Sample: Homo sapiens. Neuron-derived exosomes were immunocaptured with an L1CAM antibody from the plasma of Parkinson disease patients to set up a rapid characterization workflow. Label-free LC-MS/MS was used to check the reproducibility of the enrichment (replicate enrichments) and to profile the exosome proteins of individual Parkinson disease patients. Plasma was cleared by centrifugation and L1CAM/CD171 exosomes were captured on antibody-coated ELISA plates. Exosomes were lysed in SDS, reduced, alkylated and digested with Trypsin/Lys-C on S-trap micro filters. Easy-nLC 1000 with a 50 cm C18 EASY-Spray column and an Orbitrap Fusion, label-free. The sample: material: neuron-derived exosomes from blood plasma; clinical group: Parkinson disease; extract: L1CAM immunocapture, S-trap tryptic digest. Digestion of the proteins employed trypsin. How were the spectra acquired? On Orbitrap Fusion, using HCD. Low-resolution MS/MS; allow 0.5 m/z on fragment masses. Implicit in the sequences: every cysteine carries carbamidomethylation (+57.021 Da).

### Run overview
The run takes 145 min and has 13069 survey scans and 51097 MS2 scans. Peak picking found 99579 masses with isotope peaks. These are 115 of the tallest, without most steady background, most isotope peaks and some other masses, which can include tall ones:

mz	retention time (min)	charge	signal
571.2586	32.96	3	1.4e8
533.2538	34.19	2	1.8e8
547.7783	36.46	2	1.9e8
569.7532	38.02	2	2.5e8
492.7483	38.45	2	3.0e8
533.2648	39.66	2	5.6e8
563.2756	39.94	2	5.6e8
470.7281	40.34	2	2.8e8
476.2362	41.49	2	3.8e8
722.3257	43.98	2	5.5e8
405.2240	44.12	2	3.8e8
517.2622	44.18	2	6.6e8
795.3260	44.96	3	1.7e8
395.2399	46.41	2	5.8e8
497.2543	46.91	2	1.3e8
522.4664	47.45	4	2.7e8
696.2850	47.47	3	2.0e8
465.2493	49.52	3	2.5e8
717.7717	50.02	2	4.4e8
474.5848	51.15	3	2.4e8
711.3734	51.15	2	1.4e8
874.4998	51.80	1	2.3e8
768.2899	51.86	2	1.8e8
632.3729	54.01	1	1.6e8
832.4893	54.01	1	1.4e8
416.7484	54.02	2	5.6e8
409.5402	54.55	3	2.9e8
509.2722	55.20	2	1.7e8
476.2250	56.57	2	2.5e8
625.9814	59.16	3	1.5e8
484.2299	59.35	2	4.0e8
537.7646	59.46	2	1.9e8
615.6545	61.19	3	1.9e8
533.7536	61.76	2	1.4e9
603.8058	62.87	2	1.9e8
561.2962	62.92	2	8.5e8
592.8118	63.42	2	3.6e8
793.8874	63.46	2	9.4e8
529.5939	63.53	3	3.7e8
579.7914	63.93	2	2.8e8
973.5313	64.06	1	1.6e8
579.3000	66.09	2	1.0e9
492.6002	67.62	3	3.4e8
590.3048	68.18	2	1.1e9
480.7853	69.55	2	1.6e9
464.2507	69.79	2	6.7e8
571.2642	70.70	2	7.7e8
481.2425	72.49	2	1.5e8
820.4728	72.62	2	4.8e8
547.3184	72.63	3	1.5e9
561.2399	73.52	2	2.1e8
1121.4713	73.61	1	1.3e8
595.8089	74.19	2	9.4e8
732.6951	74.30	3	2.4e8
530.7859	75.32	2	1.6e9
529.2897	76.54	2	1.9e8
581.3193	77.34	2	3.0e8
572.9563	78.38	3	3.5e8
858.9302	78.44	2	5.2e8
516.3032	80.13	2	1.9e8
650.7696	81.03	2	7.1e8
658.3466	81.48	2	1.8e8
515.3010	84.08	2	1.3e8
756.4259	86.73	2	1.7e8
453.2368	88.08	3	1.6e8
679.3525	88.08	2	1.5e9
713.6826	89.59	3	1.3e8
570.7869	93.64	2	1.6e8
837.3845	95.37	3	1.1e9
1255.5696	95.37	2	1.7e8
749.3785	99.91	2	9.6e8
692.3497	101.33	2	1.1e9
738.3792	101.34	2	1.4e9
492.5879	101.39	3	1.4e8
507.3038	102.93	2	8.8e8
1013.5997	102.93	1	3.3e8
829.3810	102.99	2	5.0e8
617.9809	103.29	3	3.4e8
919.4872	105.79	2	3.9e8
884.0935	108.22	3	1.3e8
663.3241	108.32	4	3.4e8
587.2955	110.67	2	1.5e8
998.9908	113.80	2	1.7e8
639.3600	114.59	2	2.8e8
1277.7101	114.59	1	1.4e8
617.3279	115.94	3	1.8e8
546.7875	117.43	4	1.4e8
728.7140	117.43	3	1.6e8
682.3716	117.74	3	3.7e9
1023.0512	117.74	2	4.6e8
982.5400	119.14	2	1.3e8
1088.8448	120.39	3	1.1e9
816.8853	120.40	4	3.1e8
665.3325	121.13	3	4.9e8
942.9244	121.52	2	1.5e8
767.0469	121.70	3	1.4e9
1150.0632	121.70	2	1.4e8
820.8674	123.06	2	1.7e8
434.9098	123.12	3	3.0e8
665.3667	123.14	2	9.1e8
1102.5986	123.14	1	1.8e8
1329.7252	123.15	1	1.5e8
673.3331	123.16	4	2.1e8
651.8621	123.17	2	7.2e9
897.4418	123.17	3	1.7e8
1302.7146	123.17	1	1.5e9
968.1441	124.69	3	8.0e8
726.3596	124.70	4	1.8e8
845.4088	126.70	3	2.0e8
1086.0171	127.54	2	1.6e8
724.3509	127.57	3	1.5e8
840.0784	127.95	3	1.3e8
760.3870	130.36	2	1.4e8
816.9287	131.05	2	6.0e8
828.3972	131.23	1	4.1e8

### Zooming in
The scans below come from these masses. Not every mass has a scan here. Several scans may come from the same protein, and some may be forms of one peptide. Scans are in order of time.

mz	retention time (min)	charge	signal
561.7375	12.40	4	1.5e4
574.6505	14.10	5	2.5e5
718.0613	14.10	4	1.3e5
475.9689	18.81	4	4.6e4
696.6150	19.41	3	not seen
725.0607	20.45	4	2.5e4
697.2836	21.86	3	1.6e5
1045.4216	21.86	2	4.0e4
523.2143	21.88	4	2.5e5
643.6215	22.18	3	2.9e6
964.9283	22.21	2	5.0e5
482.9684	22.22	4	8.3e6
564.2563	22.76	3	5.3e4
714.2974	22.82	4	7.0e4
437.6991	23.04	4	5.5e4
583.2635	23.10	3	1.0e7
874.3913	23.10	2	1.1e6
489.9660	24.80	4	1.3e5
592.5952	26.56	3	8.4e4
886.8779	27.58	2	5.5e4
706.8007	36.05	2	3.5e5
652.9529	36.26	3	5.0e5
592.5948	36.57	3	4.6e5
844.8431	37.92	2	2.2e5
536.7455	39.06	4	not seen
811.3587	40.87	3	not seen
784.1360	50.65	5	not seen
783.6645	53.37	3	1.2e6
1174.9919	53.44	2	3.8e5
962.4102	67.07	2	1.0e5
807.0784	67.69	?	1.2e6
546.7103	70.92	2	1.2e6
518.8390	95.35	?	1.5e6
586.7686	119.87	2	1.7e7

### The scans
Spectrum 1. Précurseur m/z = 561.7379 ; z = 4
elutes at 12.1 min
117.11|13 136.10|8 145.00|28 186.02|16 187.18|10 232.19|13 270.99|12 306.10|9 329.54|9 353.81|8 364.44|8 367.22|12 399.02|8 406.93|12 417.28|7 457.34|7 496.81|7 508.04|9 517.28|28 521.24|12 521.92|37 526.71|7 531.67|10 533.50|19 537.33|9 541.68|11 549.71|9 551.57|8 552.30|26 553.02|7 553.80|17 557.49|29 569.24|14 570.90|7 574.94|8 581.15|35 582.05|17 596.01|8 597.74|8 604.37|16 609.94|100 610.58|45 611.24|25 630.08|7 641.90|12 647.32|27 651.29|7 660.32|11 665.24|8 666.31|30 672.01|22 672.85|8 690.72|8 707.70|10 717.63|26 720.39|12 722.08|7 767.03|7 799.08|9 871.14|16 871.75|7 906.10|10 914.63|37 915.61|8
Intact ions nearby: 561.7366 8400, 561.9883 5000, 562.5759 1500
Fragment ions: 569.24 -> y5, 353.81 -> y6^2+, 541.68 -> y11^2+, 609.94 -> y12^2+, 799.08 -> y15^2+, 871.14 -> y17^2+, 581.15 -> y17^3+, 914.63 -> y18^2+, 145.00 -> b2, 232.19 -> b3, 417.28 -> b5, 610.58 -> b13^2+, 690.72 -> b22^3+, 270.99 -> b4-18, 630.08 -> b8-18, 117.11 -> a2, 552.30 -> y5-17 or y16^3+, 557.49 -> prec-18^4+, 136.10 -> imm(Y)
What it could be:
- SGSGQSSGYSQHGSGSSHSSGYR [99%]
From: Hornerin (HRNR, Q86YZ3), a common contaminant

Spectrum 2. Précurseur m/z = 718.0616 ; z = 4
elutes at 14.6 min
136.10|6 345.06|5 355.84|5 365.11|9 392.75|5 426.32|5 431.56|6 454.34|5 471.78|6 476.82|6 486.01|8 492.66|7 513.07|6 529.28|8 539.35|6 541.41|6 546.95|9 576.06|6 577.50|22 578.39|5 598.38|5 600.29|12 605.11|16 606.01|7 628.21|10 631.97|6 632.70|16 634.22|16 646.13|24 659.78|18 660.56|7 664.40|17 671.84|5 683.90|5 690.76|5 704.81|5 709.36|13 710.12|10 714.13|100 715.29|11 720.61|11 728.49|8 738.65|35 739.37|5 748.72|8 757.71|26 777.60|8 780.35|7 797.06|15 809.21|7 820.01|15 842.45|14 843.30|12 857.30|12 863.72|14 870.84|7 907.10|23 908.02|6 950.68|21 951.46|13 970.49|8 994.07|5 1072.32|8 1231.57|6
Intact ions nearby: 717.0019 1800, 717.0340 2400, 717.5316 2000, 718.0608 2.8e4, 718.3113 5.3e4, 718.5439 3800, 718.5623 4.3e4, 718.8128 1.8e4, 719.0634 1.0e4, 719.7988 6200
Fragment ions: 426.32 -> y4, 513.07 -> y5, 600.29 -> y6, 728.49 -> y7, 577.50 -> y12^2+, 646.13 -> y13^2+, 738.65 -> y15^2+, 820.01 -> y16^2+, 546.95 -> y16^3+, 863.72 -> y17^2+, 907.10 -> y18^2+, 605.11 -> y18^3+, 797.06 -> y25^3+, 842.45 -> y26^3+, 345.06 -> b3, 539.35 -> b5, 857.30 -> b9, 970.49 -> b10, 529.28 -> b11^2+, 1231.57 -> b13, 757.71 -> b23^3+, 634.22 -> y19^3+ or b20-18^3+, 950.68 -> y19^2+ or b20-18^2+, 136.10 -> imm(Y)
What it could be:
- SEQHGSSSGLSSSYGQHGSGSHQSSGHGR [99%]
From: Hornerin (HRNR, Q86YZ3), a common contaminant

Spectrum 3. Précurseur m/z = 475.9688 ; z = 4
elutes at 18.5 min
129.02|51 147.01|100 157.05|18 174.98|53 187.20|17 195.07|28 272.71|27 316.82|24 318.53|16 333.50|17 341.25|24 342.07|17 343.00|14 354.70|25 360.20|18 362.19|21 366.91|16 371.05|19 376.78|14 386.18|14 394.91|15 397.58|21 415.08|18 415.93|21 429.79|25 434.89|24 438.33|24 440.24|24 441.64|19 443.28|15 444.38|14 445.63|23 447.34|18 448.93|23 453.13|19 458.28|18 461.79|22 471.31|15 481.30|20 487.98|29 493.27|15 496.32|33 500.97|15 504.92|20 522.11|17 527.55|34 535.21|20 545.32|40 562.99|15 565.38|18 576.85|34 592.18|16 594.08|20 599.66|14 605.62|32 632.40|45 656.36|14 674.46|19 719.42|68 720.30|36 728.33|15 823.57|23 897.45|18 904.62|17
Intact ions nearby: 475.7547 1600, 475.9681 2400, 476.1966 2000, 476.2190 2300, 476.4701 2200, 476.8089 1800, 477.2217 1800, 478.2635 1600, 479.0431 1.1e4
Fragment ions: 341.25 -> y3, 545.32 -> y5, 632.40 -> y6, 316.82 -> y6^2+, 719.42 -> y7, 360.20 -> y7^2+, 496.32 -> y10^2+, 605.62 -> y19^3+, 174.98 -> b2, 527.55 -> b12^2+, 471.31 -> y4-17, 157.05 -> b2-18, 147.01 -> y1 or a2, 720.30 -> y7 isotope
What it could be:
- SSSNGPHGSVSGQSSGFGHK [99%]
From: Hornerin (HRNR, Q86YZ3), a common contaminant

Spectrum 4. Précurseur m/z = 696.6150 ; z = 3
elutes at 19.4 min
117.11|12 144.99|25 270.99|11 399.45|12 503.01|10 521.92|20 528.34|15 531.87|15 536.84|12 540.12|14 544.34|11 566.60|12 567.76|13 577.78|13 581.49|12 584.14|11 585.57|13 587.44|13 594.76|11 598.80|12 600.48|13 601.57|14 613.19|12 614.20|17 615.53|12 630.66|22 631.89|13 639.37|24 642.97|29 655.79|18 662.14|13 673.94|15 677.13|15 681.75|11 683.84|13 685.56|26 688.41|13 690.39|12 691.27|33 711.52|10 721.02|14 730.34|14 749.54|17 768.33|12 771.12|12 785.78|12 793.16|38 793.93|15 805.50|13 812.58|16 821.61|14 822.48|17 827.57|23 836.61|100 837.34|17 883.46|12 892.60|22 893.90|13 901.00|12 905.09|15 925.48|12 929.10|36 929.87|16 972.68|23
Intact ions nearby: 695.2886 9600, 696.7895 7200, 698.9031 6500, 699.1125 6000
Relative to scan 1, this peptide measures about 156.10 Da lighter. Shared peaks include that scan's b2. Shifted by that mass, divided by the ion's charge: that scan's y12^2+ to 531.87 (y11^2+ here), y15^2+ to 721.02 (y14^2+ here), y17^2+ to 793.16 (y16^2+ here), y18^2+ to 836.61 (y17^2+ here).
Fragment ions: 531.87 -> y11^2+, 639.37 -> y13^2+, 721.02 -> y14^2+, 749.54 -> y15^2+, 793.16 -> y16^2+, 836.61 -> y17^2+, 929.10 -> y19^2+, 972.68 -> y20^2+, 144.99 -> b2, 117.11 -> a2, 925.48 -> y10 or b20^2+
What it could be:
- SGSGQSSGYSQHGSGSSHSSGY [80%]
- anything else [20%]
From: Hornerin (HRNR, Q86YZ3), a common contaminant, if the peptide is right

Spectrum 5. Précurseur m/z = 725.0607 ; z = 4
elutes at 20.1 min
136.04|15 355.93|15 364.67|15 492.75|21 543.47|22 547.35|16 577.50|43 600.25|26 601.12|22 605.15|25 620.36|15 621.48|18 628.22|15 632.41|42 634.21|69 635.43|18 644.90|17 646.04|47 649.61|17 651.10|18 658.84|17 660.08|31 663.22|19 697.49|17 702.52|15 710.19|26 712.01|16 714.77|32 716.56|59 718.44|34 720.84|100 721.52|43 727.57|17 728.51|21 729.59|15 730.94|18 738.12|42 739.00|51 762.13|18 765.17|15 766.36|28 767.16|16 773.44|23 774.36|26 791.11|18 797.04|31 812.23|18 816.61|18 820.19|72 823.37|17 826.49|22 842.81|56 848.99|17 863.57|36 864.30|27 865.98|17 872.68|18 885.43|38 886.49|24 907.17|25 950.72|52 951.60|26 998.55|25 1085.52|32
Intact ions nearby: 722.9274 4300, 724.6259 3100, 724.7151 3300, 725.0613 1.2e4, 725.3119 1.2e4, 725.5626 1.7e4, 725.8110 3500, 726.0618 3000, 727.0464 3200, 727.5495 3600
Fragment ions: 600.25 -> y6, 728.51 -> y7, 577.50 -> y12^2+, 646.04 -> y13^2+, 710.19 -> y14^2+, 738.12 -> y15^2+, 492.75 -> y15^3+, 820.19 -> y16^2+, 863.57 -> y17^2+, 907.17 -> y18^2+, 605.15 -> y18^3+, 950.72 -> y19^2+, 634.21 -> y19^3+, 797.04 -> y25^3+, 842.81 -> y26^3+, 885.43 -> b9, 998.55 -> b10, 543.47 -> b11^2+, 712.01 -> b14^2+, 649.61 -> b20^3+, 1085.52 -> b11 or b22^2+, 720.84 -> prec-18^4+, 136.04 -> imm(Y), 886.49 -> b9 isotope
What it could be:
- S[Formyl]EQHGSSSGLSSSYGQHGSGSHQSSGHGR [20%]
- SEQHGSS[Formyl]SGLSSSYGQHGSGSHQSSGHGR [15%]
- SEQHGSSS[Formyl]GLSSSYGQHGSGSHQSSGHGR [15%]
- SEQHGS[Formyl]SSGLSSSYGQHGSGSHQSSGHGR [15%]
- anything else [35%]
The fragments leave the site open.
From: Hornerin (HRNR, Q86YZ3), a common contaminant, if the peptide is right

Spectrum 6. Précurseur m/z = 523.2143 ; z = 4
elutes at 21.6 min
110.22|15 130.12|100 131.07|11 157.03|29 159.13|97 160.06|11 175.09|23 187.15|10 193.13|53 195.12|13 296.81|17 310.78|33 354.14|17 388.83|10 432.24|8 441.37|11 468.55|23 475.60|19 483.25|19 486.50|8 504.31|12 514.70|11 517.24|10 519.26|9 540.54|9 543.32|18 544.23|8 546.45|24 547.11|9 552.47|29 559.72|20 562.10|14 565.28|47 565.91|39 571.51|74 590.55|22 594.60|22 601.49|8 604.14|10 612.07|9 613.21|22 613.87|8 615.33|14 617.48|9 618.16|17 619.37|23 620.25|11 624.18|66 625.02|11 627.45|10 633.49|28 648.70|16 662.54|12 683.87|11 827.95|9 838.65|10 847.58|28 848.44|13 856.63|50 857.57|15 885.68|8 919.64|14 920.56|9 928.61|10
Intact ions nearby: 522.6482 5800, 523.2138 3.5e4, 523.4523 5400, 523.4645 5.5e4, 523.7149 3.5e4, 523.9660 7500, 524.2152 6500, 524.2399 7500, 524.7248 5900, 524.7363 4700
Fragment ions: 193.13 -> y2, 648.70 -> y13^2+, 195.12 -> b2, 483.25 -> b6, 310.78 -> b7^2+, 354.14 -> b8^2+, 441.37 -> b10^2+, 615.33 -> b13^2+, 827.95 -> b18^2+, 856.63 -> b19^2+, 571.51 -> b19^3+, 175.09 -> y2-18, 159.13 -> imm(W)
What it could be:
- HGSGSGHSSSYGQHGSGSGWSS [99%]
From: Hornerin (HRNR, Q86YZ3), a common contaminant

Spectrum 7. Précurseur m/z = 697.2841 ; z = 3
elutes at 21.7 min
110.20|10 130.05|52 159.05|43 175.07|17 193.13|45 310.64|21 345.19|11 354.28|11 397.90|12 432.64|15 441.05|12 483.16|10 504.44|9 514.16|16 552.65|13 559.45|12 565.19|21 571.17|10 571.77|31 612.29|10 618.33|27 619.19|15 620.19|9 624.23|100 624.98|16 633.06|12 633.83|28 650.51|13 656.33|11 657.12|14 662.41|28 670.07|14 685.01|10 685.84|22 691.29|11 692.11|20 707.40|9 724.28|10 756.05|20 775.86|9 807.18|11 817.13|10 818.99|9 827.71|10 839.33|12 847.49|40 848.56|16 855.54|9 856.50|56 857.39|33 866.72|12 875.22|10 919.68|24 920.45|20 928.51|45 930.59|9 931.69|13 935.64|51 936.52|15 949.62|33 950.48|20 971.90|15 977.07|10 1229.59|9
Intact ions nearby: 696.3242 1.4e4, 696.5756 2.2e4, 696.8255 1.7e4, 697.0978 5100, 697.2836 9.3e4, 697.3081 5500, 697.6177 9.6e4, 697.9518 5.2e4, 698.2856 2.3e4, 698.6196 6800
The same neutral mass as scan 6, in a different charge state and at about the same time. Shared peaks include that scan's b6, b7^2+, b8^2+, b18^2+, b19^2+ and y2.
Fragment ions: 193.13 -> y2, 724.28 -> y8, 977.07 -> y21^2+, 483.16 -> b6, 310.64 -> b7^2+, 707.40 -> b8, 354.28 -> b8^2+, 397.90 -> b9^2+, 1229.59 -> b13, 756.05 -> b16^2+, 504.44 -> b16^3+, 827.71 -> b18^2+, 856.50 -> b19^2+, 949.62 -> b20^2+, 175.07 -> y2-18, 818.99 -> b18-18^2+, 847.49 -> b19-18^2+, 691.29 -> prec-18^3+, 159.05 -> imm(W)
What it could be:
- HGSGSGHSSSYGQHGSGSGWSS [99%]
From: Hornerin (HRNR, Q86YZ3), a common contaminant

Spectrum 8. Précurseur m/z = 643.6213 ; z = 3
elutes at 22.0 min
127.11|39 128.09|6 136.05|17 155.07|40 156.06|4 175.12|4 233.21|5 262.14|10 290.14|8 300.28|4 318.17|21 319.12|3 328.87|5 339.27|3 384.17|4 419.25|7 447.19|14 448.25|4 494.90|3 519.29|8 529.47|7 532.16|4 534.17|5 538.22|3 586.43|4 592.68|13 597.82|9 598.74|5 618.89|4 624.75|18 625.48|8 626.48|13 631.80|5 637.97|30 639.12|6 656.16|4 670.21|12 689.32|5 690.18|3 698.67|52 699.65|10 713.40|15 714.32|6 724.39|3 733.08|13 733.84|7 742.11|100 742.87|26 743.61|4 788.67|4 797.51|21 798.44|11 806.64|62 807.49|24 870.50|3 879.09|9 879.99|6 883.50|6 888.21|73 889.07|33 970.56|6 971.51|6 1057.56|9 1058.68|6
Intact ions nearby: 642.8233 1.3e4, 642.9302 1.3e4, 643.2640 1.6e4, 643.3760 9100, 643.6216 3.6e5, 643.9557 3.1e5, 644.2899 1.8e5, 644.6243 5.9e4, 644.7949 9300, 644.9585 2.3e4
Fragment ions: 175.12 -> y1, 262.14 -> y2, 519.29 -> y4, 328.87 -> y5^2+, 713.40 -> y6, 883.50 -> y8, 970.56 -> y9, 1057.56 -> y10, 529.47 -> y10^2+, 597.82 -> y11^2+, 626.48 -> y12^2+, 670.21 -> y13^2+, 698.67 -> y14^2+, 742.11 -> y15^2+, 806.64 -> y16^2+, 888.21 -> y17^2+, 624.75 -> y18^3+, 155.07 -> b2, 318.17 -> b3, 447.19 -> b4, 534.17 -> b5, 733.08 -> y15-18^2+, 797.51 -> y16-18^2+, 879.09 -> y17-18^2+, 127.11 -> a2, 290.14 -> a3, 419.25 -> a4, 136.05 -> imm(Y), 448.25 -> b4 isotope, 714.32 -> y6 isotope, 1058.68 -> y10 isotope
What it could be:
- GPYESGSGHSSGLGHQESR [99%]
From: Hornerin (HRNR, Q86YZ3), a common contaminant

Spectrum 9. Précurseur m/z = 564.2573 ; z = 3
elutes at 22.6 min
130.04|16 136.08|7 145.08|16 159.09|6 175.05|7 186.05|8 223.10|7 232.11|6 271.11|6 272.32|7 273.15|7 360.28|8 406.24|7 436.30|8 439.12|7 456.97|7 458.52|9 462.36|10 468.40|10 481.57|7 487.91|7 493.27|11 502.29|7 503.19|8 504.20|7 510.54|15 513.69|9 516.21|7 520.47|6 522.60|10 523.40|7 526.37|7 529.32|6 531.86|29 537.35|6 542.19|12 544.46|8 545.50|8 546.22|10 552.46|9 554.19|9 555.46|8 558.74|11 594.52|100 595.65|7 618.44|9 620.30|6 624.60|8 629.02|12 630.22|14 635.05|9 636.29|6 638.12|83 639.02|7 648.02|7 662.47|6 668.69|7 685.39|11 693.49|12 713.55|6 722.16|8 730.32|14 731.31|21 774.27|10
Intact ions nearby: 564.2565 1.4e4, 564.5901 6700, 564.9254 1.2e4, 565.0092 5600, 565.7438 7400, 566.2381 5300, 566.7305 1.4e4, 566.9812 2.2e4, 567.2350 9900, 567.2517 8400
Fragment ions: 175.05 -> y1, 436.30 -> y4, 731.31 -> y7, 502.29 -> y10^2+, 546.22 -> y11^2+, 638.12 -> y13^2+, 468.40 -> y14^3+, 774.27 -> y16^2+, 145.08 -> b2, 271.11 -> b4-18, 594.52 -> y12^2+ or y6, 730.32 -> y15^2+ or b16^2+
What it could be:
- SGSGQSPSSGQHGTGFGR [99%]
From: Hornerin (HRNR, Q86YZ3), a common contaminant

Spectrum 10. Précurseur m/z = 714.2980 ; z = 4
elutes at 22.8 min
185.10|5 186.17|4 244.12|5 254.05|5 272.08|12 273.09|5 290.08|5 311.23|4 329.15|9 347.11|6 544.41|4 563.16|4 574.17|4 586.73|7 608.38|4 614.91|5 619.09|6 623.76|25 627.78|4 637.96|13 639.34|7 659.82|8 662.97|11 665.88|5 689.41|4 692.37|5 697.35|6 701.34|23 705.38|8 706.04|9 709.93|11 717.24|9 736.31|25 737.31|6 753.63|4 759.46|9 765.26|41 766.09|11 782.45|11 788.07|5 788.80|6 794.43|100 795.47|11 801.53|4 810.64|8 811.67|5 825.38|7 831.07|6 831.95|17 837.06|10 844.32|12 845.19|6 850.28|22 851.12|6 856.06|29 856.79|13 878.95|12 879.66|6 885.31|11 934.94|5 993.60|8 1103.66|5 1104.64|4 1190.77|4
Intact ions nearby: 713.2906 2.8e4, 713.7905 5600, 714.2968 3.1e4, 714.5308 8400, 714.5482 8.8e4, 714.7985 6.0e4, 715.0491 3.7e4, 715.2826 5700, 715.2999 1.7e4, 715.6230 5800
Fragment ions: 810.64 -> y16^2+, 878.95 -> y17^2+, 993.60 -> y19^2+, 662.97 -> y19^3+, 717.24 -> y20^3+, 1103.66 -> y21^2+, 736.31 -> y21^3+, 765.26 -> y22^3+, 794.43 -> y23^3+, 837.06 -> y24^3+, 856.06 -> y25^3+, 290.08 -> b3, 347.11 -> b4, 706.04 -> b8, 244.12 -> y2-18, 185.10 -> b2-18, 272.08 -> b3-18, 329.15 -> b4-18, 637.96 -> y11^2+ or b13-18^2+
What it could be:
- [Formyl]-SSSGQSSGYTQHGSGSGHSSSYEQHGSR [25%]
- S[Formyl]SSGQSSGYTQHGSGSGHSSSYEQHGSR [5%]
- SS[Formyl]SGQSSGYTQHGSGSGHSSSYEQHGSR [5%]
- anything else [65%]
The fragments leave the site open.
From: Hornerin (HRNR, Q86YZ3), a common contaminant, if the peptide is right

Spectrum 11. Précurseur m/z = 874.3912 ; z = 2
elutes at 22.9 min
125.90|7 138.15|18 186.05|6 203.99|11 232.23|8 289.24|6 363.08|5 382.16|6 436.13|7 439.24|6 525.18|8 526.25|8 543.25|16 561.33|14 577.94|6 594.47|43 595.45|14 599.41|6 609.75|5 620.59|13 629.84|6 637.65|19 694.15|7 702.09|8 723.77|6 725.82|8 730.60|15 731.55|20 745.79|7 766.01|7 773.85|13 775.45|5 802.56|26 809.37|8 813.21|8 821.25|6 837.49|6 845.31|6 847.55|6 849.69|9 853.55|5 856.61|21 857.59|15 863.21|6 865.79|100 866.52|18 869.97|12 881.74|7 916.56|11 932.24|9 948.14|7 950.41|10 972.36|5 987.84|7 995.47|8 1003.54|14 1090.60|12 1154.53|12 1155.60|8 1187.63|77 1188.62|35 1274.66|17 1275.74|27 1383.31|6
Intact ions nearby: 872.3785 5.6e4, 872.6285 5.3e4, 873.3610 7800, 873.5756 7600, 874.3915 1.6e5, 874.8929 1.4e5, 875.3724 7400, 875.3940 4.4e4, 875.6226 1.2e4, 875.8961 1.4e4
Compared with scan 9, the neutral mass is about 57.02 Da heavier. Recurring here: scan 9's y7 and y16^2+. Shifted by that mass: scan 9's y1 to 232.23 (y2 here).
Fragment ions: 232.23 -> y2, 594.47 -> y6, 731.55 -> y7, 916.56 -> y9, 1003.54 -> y10, 1090.60 -> y11, 1187.63 -> y12, 1274.66 -> y13, 702.09 -> y14^2+, 730.60 -> y15^2+, 773.85 -> y16^2+, 802.56 -> y17^2+, 289.24 -> b4, 561.33 -> b7, 1154.53 -> b13, 577.94 -> b13^2+, 543.25 -> b7-18, 865.79 -> prec-18^2+, 595.45 -> y6 isotope, 1155.60 -> b13 isotope, 1188.62 -> y12 isotope
What it could be:
- GSGSGQSPSSGQHGTGFGR [99%]
From: Hornerin (HRNR, Q86YZ3), a common contaminant

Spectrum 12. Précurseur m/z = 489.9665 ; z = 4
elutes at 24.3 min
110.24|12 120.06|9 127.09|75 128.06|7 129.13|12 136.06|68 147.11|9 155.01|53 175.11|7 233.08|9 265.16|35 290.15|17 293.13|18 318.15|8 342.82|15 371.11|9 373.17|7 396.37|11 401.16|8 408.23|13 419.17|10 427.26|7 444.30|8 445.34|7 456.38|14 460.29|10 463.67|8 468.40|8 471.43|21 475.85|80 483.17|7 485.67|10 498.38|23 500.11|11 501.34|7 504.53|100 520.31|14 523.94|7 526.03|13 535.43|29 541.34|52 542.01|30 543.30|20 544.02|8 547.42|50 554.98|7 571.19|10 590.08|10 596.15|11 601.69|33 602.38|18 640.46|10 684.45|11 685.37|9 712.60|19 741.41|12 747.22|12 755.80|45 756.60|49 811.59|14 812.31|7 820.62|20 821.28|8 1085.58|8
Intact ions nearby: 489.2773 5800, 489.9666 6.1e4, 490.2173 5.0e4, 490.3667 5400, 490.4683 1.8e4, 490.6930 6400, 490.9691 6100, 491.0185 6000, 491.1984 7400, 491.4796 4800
Against scan 8, this peptide measures about 27.99 Da heavier. The peaks in common include scan 8's b2, b3 and y1. Shifted by that mass, divided by the ion's charge: that scan's y2 to 290.15, y5^2+ to 342.82, y6 to 741.41, y10 to 1085.58, y12^2+ to 640.46.
Fragment ions: 175.11 -> y1, 290.15 -> y2, 419.17 -> y3, 684.45 -> y5, 342.82 -> y5^2+, 741.41 -> y6, 500.11 -> y9^2+, 1085.58 -> y10, 640.46 -> y12^2+, 427.26 -> y12^3+, 712.60 -> y14^2+, 755.80 -> y15^2+, 504.53 -> y15^3+, 820.62 -> y16^2+, 601.69 -> y17^3+, 155.01 -> b2, 318.15 -> b3, 523.94 -> b11^2+, 401.16 -> y3-18, 811.59 -> y16-18^2+, 127.09 -> a2, 456.38 -> y8^2+ or y13^3+, 543.30 -> y10^2+ or b12-18^2+, 547.42 -> y4 or y16^3+, 485.67 -> prec-18^4+, 110.24 -> imm(H), 136.06 -> imm(Y)
What it could be:
- GPYESGSGHSSGLGHQES[Formyl]R [90%]
From: Hornerin (HRNR, Q86YZ3), a common contaminant

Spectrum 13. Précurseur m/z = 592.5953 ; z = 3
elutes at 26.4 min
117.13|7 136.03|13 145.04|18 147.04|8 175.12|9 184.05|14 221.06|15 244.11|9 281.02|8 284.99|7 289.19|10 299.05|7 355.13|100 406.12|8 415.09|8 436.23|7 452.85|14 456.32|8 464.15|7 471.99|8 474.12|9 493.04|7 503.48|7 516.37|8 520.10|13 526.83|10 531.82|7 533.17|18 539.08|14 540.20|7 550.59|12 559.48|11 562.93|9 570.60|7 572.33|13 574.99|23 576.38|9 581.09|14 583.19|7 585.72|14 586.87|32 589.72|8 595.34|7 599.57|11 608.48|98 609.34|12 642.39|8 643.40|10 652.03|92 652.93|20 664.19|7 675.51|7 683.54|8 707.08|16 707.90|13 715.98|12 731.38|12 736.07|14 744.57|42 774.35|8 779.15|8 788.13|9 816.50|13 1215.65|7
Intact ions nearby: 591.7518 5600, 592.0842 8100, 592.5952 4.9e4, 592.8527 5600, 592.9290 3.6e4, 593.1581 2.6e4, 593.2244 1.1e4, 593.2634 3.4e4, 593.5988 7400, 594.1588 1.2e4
Against scan 11, the neutral mass is about 28.00 Da heavier. Shared peaks include that scan's b4 and y7. Moved by the same mass, divided by the ion's charge: that scan's y12 to 1215.65, y14^2+ to 715.98, y15^2+ to 744.57, y16^2+ to 788.13, y17^2+ to 816.50.
Fragment ions: 175.12 -> y1, 436.23 -> y4, 731.38 -> y7, 516.37 -> y10^2+, 1215.65 -> y12, 608.48 -> y12^2+, 406.12 -> y12^3+, 652.03 -> y13^2+, 715.98 -> y14^2+, 744.57 -> y15^2+, 788.13 -> y16^2+, 816.50 -> y17^2+, 145.04 -> b2, 289.19 -> b4, 474.12 -> b6, 576.38 -> y6-18, 184.05 -> b3-18, 456.32 -> b6-18, 117.13 -> a2, 586.87 -> prec-18^3+
What it could be:
- GSGSGQSPSS[Formyl]GQHGTGFGR [70%]
- GSGSGQSPS[Formyl]SGQHGTGFGR [15%]
- anything else [15%]
The fragments leave the site open.
From: Hornerin (HRNR, Q86YZ3), a common contaminant

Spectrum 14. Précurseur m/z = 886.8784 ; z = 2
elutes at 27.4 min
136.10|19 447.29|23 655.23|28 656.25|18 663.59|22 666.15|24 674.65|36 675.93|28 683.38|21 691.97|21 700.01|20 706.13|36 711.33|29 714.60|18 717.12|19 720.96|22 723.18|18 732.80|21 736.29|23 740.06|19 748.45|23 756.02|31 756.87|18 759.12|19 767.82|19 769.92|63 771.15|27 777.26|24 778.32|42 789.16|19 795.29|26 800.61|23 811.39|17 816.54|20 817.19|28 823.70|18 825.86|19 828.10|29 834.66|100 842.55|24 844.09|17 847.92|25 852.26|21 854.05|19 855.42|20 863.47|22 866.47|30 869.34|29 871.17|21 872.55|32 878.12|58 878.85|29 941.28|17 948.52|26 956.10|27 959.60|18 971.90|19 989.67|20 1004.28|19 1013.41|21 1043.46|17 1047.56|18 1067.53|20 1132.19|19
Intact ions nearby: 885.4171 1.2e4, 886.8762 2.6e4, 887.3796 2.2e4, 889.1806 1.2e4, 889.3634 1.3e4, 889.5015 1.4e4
Fragment ions: none made
What it could be: no peptide assigned

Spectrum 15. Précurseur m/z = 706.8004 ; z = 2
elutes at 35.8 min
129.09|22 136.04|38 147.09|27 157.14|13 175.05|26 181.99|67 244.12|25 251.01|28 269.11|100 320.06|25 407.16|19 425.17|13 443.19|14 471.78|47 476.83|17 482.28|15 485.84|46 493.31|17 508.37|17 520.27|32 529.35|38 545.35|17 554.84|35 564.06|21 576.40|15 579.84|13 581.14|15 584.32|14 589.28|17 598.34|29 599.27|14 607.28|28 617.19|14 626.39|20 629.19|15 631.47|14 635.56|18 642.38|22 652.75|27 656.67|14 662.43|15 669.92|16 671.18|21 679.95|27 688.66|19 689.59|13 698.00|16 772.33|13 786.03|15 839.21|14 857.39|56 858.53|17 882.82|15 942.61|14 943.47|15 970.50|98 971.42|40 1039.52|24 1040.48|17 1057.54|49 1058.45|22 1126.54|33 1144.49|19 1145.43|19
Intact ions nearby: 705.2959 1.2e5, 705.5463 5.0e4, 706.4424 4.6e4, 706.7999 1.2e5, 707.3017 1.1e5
Compared with scan 2, the neutral mass is about 1456.63 Da lighter. The peaks in common include that scan's b9, b10 and b11^2+.
Fragment ions: 181.99 -> y1, 269.11 -> y2, 443.19 -> y4, 482.28 -> b4, 626.39 -> b6, 857.39 -> b9, 970.50 -> b10, 485.84 -> b10^2+, 1057.54 -> b11, 529.35 -> b11^2+, 1144.49 -> b12, 425.17 -> y4-18, 1039.52 -> b11-18, 1126.54 -> b12-18, 598.34 -> a6, 772.33 -> a8, 698.00 -> prec-18^2+, 136.04 -> imm(Y), 858.53 -> b9 isotope, 971.42 -> b10 isotope, 1058.45 -> b11 isotope
What it could be:
- SEQHGSSSGLSSSY [99%]
From: Hornerin (HRNR, Q86YZ3), a common contaminant

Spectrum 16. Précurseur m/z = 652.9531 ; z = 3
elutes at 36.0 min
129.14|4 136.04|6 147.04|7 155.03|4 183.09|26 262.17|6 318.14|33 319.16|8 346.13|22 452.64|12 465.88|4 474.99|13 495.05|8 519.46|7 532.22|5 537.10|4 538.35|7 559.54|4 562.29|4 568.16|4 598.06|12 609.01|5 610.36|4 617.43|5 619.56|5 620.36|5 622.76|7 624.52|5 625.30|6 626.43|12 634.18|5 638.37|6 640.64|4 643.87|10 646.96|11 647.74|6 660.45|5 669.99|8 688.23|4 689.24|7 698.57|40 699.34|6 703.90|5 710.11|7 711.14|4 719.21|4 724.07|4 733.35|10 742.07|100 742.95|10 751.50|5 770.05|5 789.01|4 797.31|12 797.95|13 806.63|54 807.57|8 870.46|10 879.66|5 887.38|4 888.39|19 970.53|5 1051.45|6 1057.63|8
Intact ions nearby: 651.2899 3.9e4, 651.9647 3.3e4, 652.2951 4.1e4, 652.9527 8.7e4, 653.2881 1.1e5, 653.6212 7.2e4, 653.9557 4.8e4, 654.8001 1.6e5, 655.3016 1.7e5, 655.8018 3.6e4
Against scan 8, the neutral mass is about 28.00 Da heavier. Shared peaks include scan 8's y10, y11^2+, y12^2+, y13^2+, y14^2+, y15^2+, y16^2+ and y17^2+. Shifted by that mass: that scan's b2 to 183.09, b3 to 346.13, b4 to 474.99, b5 to 562.29.
Fragment ions: 262.17 -> y2, 519.46 -> y4, 970.53 -> y9, 1057.63 -> y10, 598.06 -> y11^2+, 626.43 -> y12^2+, 669.99 -> y13^2+, 698.57 -> y14^2+, 742.07 -> y15^2+, 806.63 -> y16^2+, 888.39 -> y17^2+, 183.09 -> b2, 346.13 -> b3, 474.99 -> b4, 562.29 -> b5, 622.76 -> b13^2+, 638.37 -> y5-18, 797.31 -> y16-18^2+, 688.23 -> b7-18, 155.03 -> a2, 318.14 -> a3, 646.96 -> prec-18^3+, 136.04 -> imm(Y)
What it could be:
- [Formyl]-GPYESGSGHSSGLGHQESR [80%]
- anything else [20%]
From: Hornerin (HRNR, Q86YZ3), a common contaminant, if the peptide is right

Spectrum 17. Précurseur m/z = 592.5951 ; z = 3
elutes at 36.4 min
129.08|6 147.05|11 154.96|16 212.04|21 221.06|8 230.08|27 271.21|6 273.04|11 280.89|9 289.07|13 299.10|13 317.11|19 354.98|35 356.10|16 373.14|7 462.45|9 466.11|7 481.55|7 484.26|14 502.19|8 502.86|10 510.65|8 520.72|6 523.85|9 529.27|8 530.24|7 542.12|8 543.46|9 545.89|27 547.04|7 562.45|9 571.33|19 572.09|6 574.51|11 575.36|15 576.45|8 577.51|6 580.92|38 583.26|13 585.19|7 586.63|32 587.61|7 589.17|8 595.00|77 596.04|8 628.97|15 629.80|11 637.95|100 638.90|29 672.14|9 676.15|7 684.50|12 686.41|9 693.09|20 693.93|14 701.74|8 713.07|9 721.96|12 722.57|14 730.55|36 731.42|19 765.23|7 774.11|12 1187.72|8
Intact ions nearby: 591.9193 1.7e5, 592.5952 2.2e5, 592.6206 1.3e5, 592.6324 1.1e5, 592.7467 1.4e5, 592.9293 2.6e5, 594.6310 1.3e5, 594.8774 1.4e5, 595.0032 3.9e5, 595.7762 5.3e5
Fragment ions: 545.89 -> y11^2+, 1187.72 -> y12, 637.95 -> y13^2+, 701.74 -> y14^2+, 730.55 -> y15^2+, 774.11 -> y16^2+, 230.08 -> b3, 317.11 -> b4, 502.19 -> b6, 589.17 -> b7, 686.41 -> b8, 585.19 -> y12-18^2+, 628.97 -> y13-18^2+, 154.96 -> b2-18, 212.04 -> b3-18, 299.10 -> b4-18, 484.26 -> b6-18, 571.33 -> b7-18, 586.63 -> prec-18^3+
What it could be:
- [Formyl]-GSGSGQSPSSGQHGTGFGR [30%]
- GS[Formyl]GSGQSPSSGQHGTGFGR [5%]
- anything else [65%]
The fragments leave the site open.
From: Hornerin (HRNR, Q86YZ3), a common contaminant, if the peptide is right

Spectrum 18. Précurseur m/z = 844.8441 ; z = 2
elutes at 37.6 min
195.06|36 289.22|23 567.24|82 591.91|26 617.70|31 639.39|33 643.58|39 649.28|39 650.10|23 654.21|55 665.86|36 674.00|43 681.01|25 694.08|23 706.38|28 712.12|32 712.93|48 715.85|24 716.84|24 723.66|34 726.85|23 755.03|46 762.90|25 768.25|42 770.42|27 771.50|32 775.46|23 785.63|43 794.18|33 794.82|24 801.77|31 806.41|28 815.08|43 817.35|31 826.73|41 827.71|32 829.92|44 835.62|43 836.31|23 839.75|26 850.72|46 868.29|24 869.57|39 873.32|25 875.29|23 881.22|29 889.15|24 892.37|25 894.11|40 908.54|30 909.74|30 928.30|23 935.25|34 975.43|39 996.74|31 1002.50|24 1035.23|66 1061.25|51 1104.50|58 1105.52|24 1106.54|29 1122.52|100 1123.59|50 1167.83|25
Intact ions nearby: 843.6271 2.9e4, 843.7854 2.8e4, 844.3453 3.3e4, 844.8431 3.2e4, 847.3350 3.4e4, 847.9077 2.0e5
Fragment ions: 567.24 -> y6, 654.21 -> y7, 817.35 -> y8, 195.06 -> b2, 1035.23 -> b11, 1122.52 -> b12, 289.22 -> y4-18, 835.62 -> prec-18^2+, 1123.59 -> b12 isotope
What it could be:
- HGSGSGQSSSYSPYGSGS [75%]
- anything else [25%]
From: Hornerin (HRNR, Q86YZ3), a common contaminant, if the peptide is right

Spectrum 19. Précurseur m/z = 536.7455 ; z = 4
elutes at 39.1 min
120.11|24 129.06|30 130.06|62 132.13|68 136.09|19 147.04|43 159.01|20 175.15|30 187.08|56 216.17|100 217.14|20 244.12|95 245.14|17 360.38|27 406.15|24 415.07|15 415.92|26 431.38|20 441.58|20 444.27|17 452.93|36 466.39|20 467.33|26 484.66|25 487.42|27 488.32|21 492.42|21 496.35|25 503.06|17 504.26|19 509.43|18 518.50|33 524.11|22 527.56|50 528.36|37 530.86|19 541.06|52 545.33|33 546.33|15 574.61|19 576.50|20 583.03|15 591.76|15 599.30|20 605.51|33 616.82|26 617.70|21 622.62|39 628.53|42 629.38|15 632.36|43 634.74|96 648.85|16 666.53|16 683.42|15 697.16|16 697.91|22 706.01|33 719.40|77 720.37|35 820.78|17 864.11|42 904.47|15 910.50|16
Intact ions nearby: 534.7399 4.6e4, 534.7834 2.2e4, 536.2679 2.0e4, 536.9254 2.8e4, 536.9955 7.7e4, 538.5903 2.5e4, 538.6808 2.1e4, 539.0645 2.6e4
Against scan 3, this peptide measures about 243.11 Da heavier. Shared peaks include scan 3's y5, y6, y7, y7^2+, y10^2+ and y19^3+.
Fragment ions: 147.04 -> y1, 488.32 -> y4, 545.33 -> y5, 632.36 -> y6, 719.40 -> y7, 360.38 -> y7^2+, 904.47 -> y9, 452.93 -> y9^2+, 496.35 -> y10^2+, 864.11 -> y18^2+, 605.51 -> y19^3+, 244.12 -> b2, 910.50 -> b9, 216.17 -> a2, 120.11 -> imm(F), 159.01 -> imm(W), 546.33 -> y5 isotope, 720.37 -> y7 isotope
What it could be:
- GWSSSNGPHGSVSGQSSGFGHK [99%]
From: Hornerin (HRNR, Q86YZ3), a common contaminant

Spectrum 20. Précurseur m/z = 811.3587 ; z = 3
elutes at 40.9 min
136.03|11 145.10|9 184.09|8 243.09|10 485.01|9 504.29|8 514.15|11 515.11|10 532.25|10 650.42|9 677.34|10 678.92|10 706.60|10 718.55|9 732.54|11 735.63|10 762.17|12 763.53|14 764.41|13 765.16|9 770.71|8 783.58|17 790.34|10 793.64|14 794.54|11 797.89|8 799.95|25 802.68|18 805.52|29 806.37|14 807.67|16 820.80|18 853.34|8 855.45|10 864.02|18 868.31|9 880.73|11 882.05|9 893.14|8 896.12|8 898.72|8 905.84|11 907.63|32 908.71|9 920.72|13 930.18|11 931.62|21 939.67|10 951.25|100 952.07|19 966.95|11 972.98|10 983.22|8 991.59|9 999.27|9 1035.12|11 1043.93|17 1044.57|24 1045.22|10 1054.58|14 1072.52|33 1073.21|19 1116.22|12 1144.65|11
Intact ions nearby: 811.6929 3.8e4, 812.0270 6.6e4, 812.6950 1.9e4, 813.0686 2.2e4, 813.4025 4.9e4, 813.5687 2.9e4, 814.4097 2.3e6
Fragment ions: 991.59 -> y10, 820.80 -> y17^2+, 864.02 -> y18^2+, 907.63 -> y19^2+, 951.25 -> y20^2+, 1043.93 -> y21^2+, 1072.52 -> y22^2+, 1116.22 -> y23^2+, 1144.65 -> y24^2+, 145.10 -> b2, 532.25 -> b6, 793.64 -> b18^2+, 972.98 -> b22^2+, 184.09 -> b3-18, 514.15 -> b6-18, 763.53 -> y16^2+ or y24^3+, 805.52 -> prec-18^3+
What it could be:
- GSGSGWSSSNGPHGSVSGQSSGFGHK [90%]
From: Hornerin (HRNR, Q86YZ3), a common contaminant

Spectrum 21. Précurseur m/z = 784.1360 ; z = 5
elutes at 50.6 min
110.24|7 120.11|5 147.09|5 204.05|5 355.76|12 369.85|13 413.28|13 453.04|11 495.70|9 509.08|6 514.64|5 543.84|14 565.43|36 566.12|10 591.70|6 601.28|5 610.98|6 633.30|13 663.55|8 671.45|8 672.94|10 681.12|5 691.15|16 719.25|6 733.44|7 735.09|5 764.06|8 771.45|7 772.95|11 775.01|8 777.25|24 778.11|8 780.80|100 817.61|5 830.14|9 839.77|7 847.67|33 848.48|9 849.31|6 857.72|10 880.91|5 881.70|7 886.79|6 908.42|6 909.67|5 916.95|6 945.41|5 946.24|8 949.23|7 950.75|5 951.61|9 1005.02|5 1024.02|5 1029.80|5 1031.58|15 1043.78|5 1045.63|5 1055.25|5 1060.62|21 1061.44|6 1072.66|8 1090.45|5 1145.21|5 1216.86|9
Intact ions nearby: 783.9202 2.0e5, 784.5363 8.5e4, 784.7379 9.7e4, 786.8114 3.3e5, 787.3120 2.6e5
Fragment ions: 147.09 -> y1, 719.25 -> y7, 847.67 -> y8, 453.04 -> y9^2+, 1090.45 -> y11, 735.09 -> y15^2+, 1072.66 -> y22^2+, 1216.86 -> y26^2+, 601.28 -> b6, 369.85 -> b7^2+, 413.28 -> b8^2+, 771.45 -> b15^2+, 672.94 -> b20^3+, 1060.62 -> b33-18^3+ or y33^3+, 120.11 -> imm(F), 848.48 -> y8 isotope
What it could be:
- HGSDFGHSSSYGQHGSGSGWSSSNGPHGSVSGQSSGFGHK selected as M+1 [85%]
- anything else [15%]
From: Hornerin (HRNR, Q86YZ3), a common contaminant

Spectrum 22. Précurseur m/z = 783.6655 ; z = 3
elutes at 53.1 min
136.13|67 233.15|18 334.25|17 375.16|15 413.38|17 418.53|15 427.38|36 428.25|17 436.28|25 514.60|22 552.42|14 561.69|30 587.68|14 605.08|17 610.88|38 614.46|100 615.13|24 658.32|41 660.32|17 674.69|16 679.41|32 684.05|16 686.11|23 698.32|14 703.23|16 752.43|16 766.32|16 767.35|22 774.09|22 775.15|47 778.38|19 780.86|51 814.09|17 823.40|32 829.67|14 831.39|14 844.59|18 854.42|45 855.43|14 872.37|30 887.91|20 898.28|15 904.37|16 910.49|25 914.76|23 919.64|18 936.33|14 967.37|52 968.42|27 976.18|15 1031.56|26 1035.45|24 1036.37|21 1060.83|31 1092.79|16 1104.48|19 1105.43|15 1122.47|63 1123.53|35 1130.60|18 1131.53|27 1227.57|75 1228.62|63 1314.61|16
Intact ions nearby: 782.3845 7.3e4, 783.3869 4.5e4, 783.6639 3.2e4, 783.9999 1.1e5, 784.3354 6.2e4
Fragment ions: 436.28 -> y4, 679.41 -> y6, 766.32 -> y7, 823.40 -> y8, 910.49 -> y9, 967.37 -> y10, 1130.60 -> y11, 1227.57 -> y12, 614.46 -> y12^2+, 1314.61 -> y13, 698.32 -> b8, 872.37 -> b10, 1035.45 -> b11, 1122.47 -> b12, 561.69 -> b12^2+, 767.35 -> b9-18, 854.42 -> b10-18, 1104.48 -> b12-18, 136.13 -> imm(Y), 855.43 -> b10-18 isotope, 968.42 -> y10 isotope, 1105.43 -> b12-18 isotope, 1123.53 -> b12 isotope, 1228.62 -> y12 isotope
What it could be:
- HGSGSGQSSSYSPYGSGSGWSSSR [99%]
From: Hornerin (HRNR, Q86YZ3), a common contaminant

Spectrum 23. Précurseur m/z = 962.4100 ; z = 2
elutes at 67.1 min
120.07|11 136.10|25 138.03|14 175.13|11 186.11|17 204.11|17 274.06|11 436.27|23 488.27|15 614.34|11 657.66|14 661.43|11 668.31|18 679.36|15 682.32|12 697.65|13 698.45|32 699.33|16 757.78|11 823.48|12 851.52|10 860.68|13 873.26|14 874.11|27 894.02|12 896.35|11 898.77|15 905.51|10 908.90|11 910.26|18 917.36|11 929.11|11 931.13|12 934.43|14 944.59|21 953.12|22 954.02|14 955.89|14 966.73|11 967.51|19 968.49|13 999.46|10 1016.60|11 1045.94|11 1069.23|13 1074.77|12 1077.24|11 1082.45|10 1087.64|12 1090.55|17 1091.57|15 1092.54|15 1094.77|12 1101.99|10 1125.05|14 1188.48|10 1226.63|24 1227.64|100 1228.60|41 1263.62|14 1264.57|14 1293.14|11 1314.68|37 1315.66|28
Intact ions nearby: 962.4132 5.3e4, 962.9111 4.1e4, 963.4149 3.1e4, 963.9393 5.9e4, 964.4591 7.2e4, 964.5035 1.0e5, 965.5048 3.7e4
Against scan 22, this peptide measures about 425.17 Da lighter. Recurring here: that scan's y4, y8, y10, y12, y12^2+ and y13.
Fragment ions: 175.13 -> y1, 436.27 -> y4, 823.48 -> y8, 967.51 -> y10, 1227.64 -> y12, 614.34 -> y12^2+, 1314.68 -> y13, 186.11 -> b2, 679.36 -> y6 or b7-18, 136.10 -> imm(Y), 968.49 -> y10 isotope, 1228.60 -> y12 isotope, 1315.66 -> y13 isotope
What it could be:
- GQSSSYSPYGSGSGWSSSR [99%]
From: Hornerin (HRNR, Q86YZ3), a common contaminant

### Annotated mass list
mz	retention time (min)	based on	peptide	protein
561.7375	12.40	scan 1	SGSGQSSGYSQHGSGSSHSSGYR	HRNR, a contaminant
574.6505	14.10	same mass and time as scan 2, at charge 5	SEQHGSSSGLSSSYGQHGSGSHQSSGHGR	HRNR, a contaminant
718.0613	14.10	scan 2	SEQHGSSSGLSSSYGQHGSGSHQSSGHGR	HRNR, a contaminant
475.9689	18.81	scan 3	SSSNGPHGSVSGQSSGFGHK	HRNR, a contaminant
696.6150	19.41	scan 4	SGSGQSSGYSQHGSGSSHSSGY (uncertain)	HRNR, a contaminant, if the peptide is right
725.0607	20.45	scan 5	S[Formyl]EQHGSSSGLSSSYGQHGSGSHQSSGHGR (only a guess)	HRNR, a contaminant, if the peptide is right
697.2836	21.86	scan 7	HGSGSGHSSSYGQHGSGSGWSS	HRNR, a contaminant
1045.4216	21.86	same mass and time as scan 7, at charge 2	HGSGSGHSSSYGQHGSGSGWSS	HRNR, a contaminant
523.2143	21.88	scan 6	HGSGSGHSSSYGQHGSGSGWSS	HRNR, a contaminant
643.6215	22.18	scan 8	GPYESGSGHSSGLGHQESR	HRNR, a contaminant
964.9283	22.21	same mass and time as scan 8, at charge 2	GPYESGSGHSSGLGHQESR	HRNR, a contaminant
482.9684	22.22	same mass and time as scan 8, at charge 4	GPYESGSGHSSGLGHQESR	HRNR, a contaminant
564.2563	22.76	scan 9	SGSGQSPSSGQHGTGFGR	HRNR, a contaminant
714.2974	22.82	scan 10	[Formyl]-SSSGQSSGYTQHGSGSGHSSSYEQHGSR (only a guess)	HRNR, a contaminant, if the peptide is right
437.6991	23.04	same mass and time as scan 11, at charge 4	GSGSGQSPSSGQHGTGFGR	HRNR, a contaminant
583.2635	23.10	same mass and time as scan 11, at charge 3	GSGSGQSPSSGQHGTGFGR	HRNR, a contaminant
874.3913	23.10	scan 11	GSGSGQSPSSGQHGTGFGR	HRNR, a contaminant
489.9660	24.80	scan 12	GPYESGSGHSSGLGHQES[Formyl]R	HRNR, a contaminant
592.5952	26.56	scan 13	GSGSGQSPSS[Formyl]GQHGTGFGR (site uncertain)	HRNR, a contaminant
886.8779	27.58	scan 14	unassigned	-
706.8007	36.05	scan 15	SEQHGSSSGLSSSY	HRNR, a contaminant
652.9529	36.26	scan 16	[Formyl]-GPYESGSGHSSGLGHQESR (uncertain)	HRNR, a contaminant, if the peptide is right
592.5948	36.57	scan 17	[Formyl]-GSGSGQSPSSGQHGTGFGR (only a guess)	HRNR, a contaminant, if the peptide is right
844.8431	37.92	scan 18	HGSGSGQSSSYSPYGSGS (uncertain)	HRNR, a contaminant, if the peptide is right
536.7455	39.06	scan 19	GWSSSNGPHGSVSGQSSGFGHK	HRNR, a contaminant
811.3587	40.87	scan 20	GSGSGWSSSNGPHGSVSGQSSGFGHK	HRNR, a contaminant
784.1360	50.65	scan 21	HGSDFGHSSSYGQHGSGSGWSSSNGPHGSVSGQSSGFGHK selected as M+1	HRNR, a contaminant
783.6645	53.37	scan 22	HGSGSGQSSSYSPYGSGSGWSSSR	HRNR, a contaminant
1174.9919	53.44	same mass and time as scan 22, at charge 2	HGSGSGQSSSYSPYGSGSGWSSSR	HRNR, a contaminant
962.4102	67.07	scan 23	GQSSSYSPYGSGSGWSSSR	HRNR, a contaminant
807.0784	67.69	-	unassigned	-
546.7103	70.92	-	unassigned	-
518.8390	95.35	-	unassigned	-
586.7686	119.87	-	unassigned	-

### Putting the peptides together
- Scans 1, 2, 3, 6, 7, 8, 9, 11, 12, 13, 15, 19, 20, 21, 22 and 23: 13 peptides of Hornerin (HRNR, Q86YZ3), a common contaminant. These scans cover residues 430-448, 572-590, 665-727, 739-767, 1365-1386 and 1484-1507 of its 2850 residues. Scans 4, 5, 10, 16, 17 and 18 may belong here too.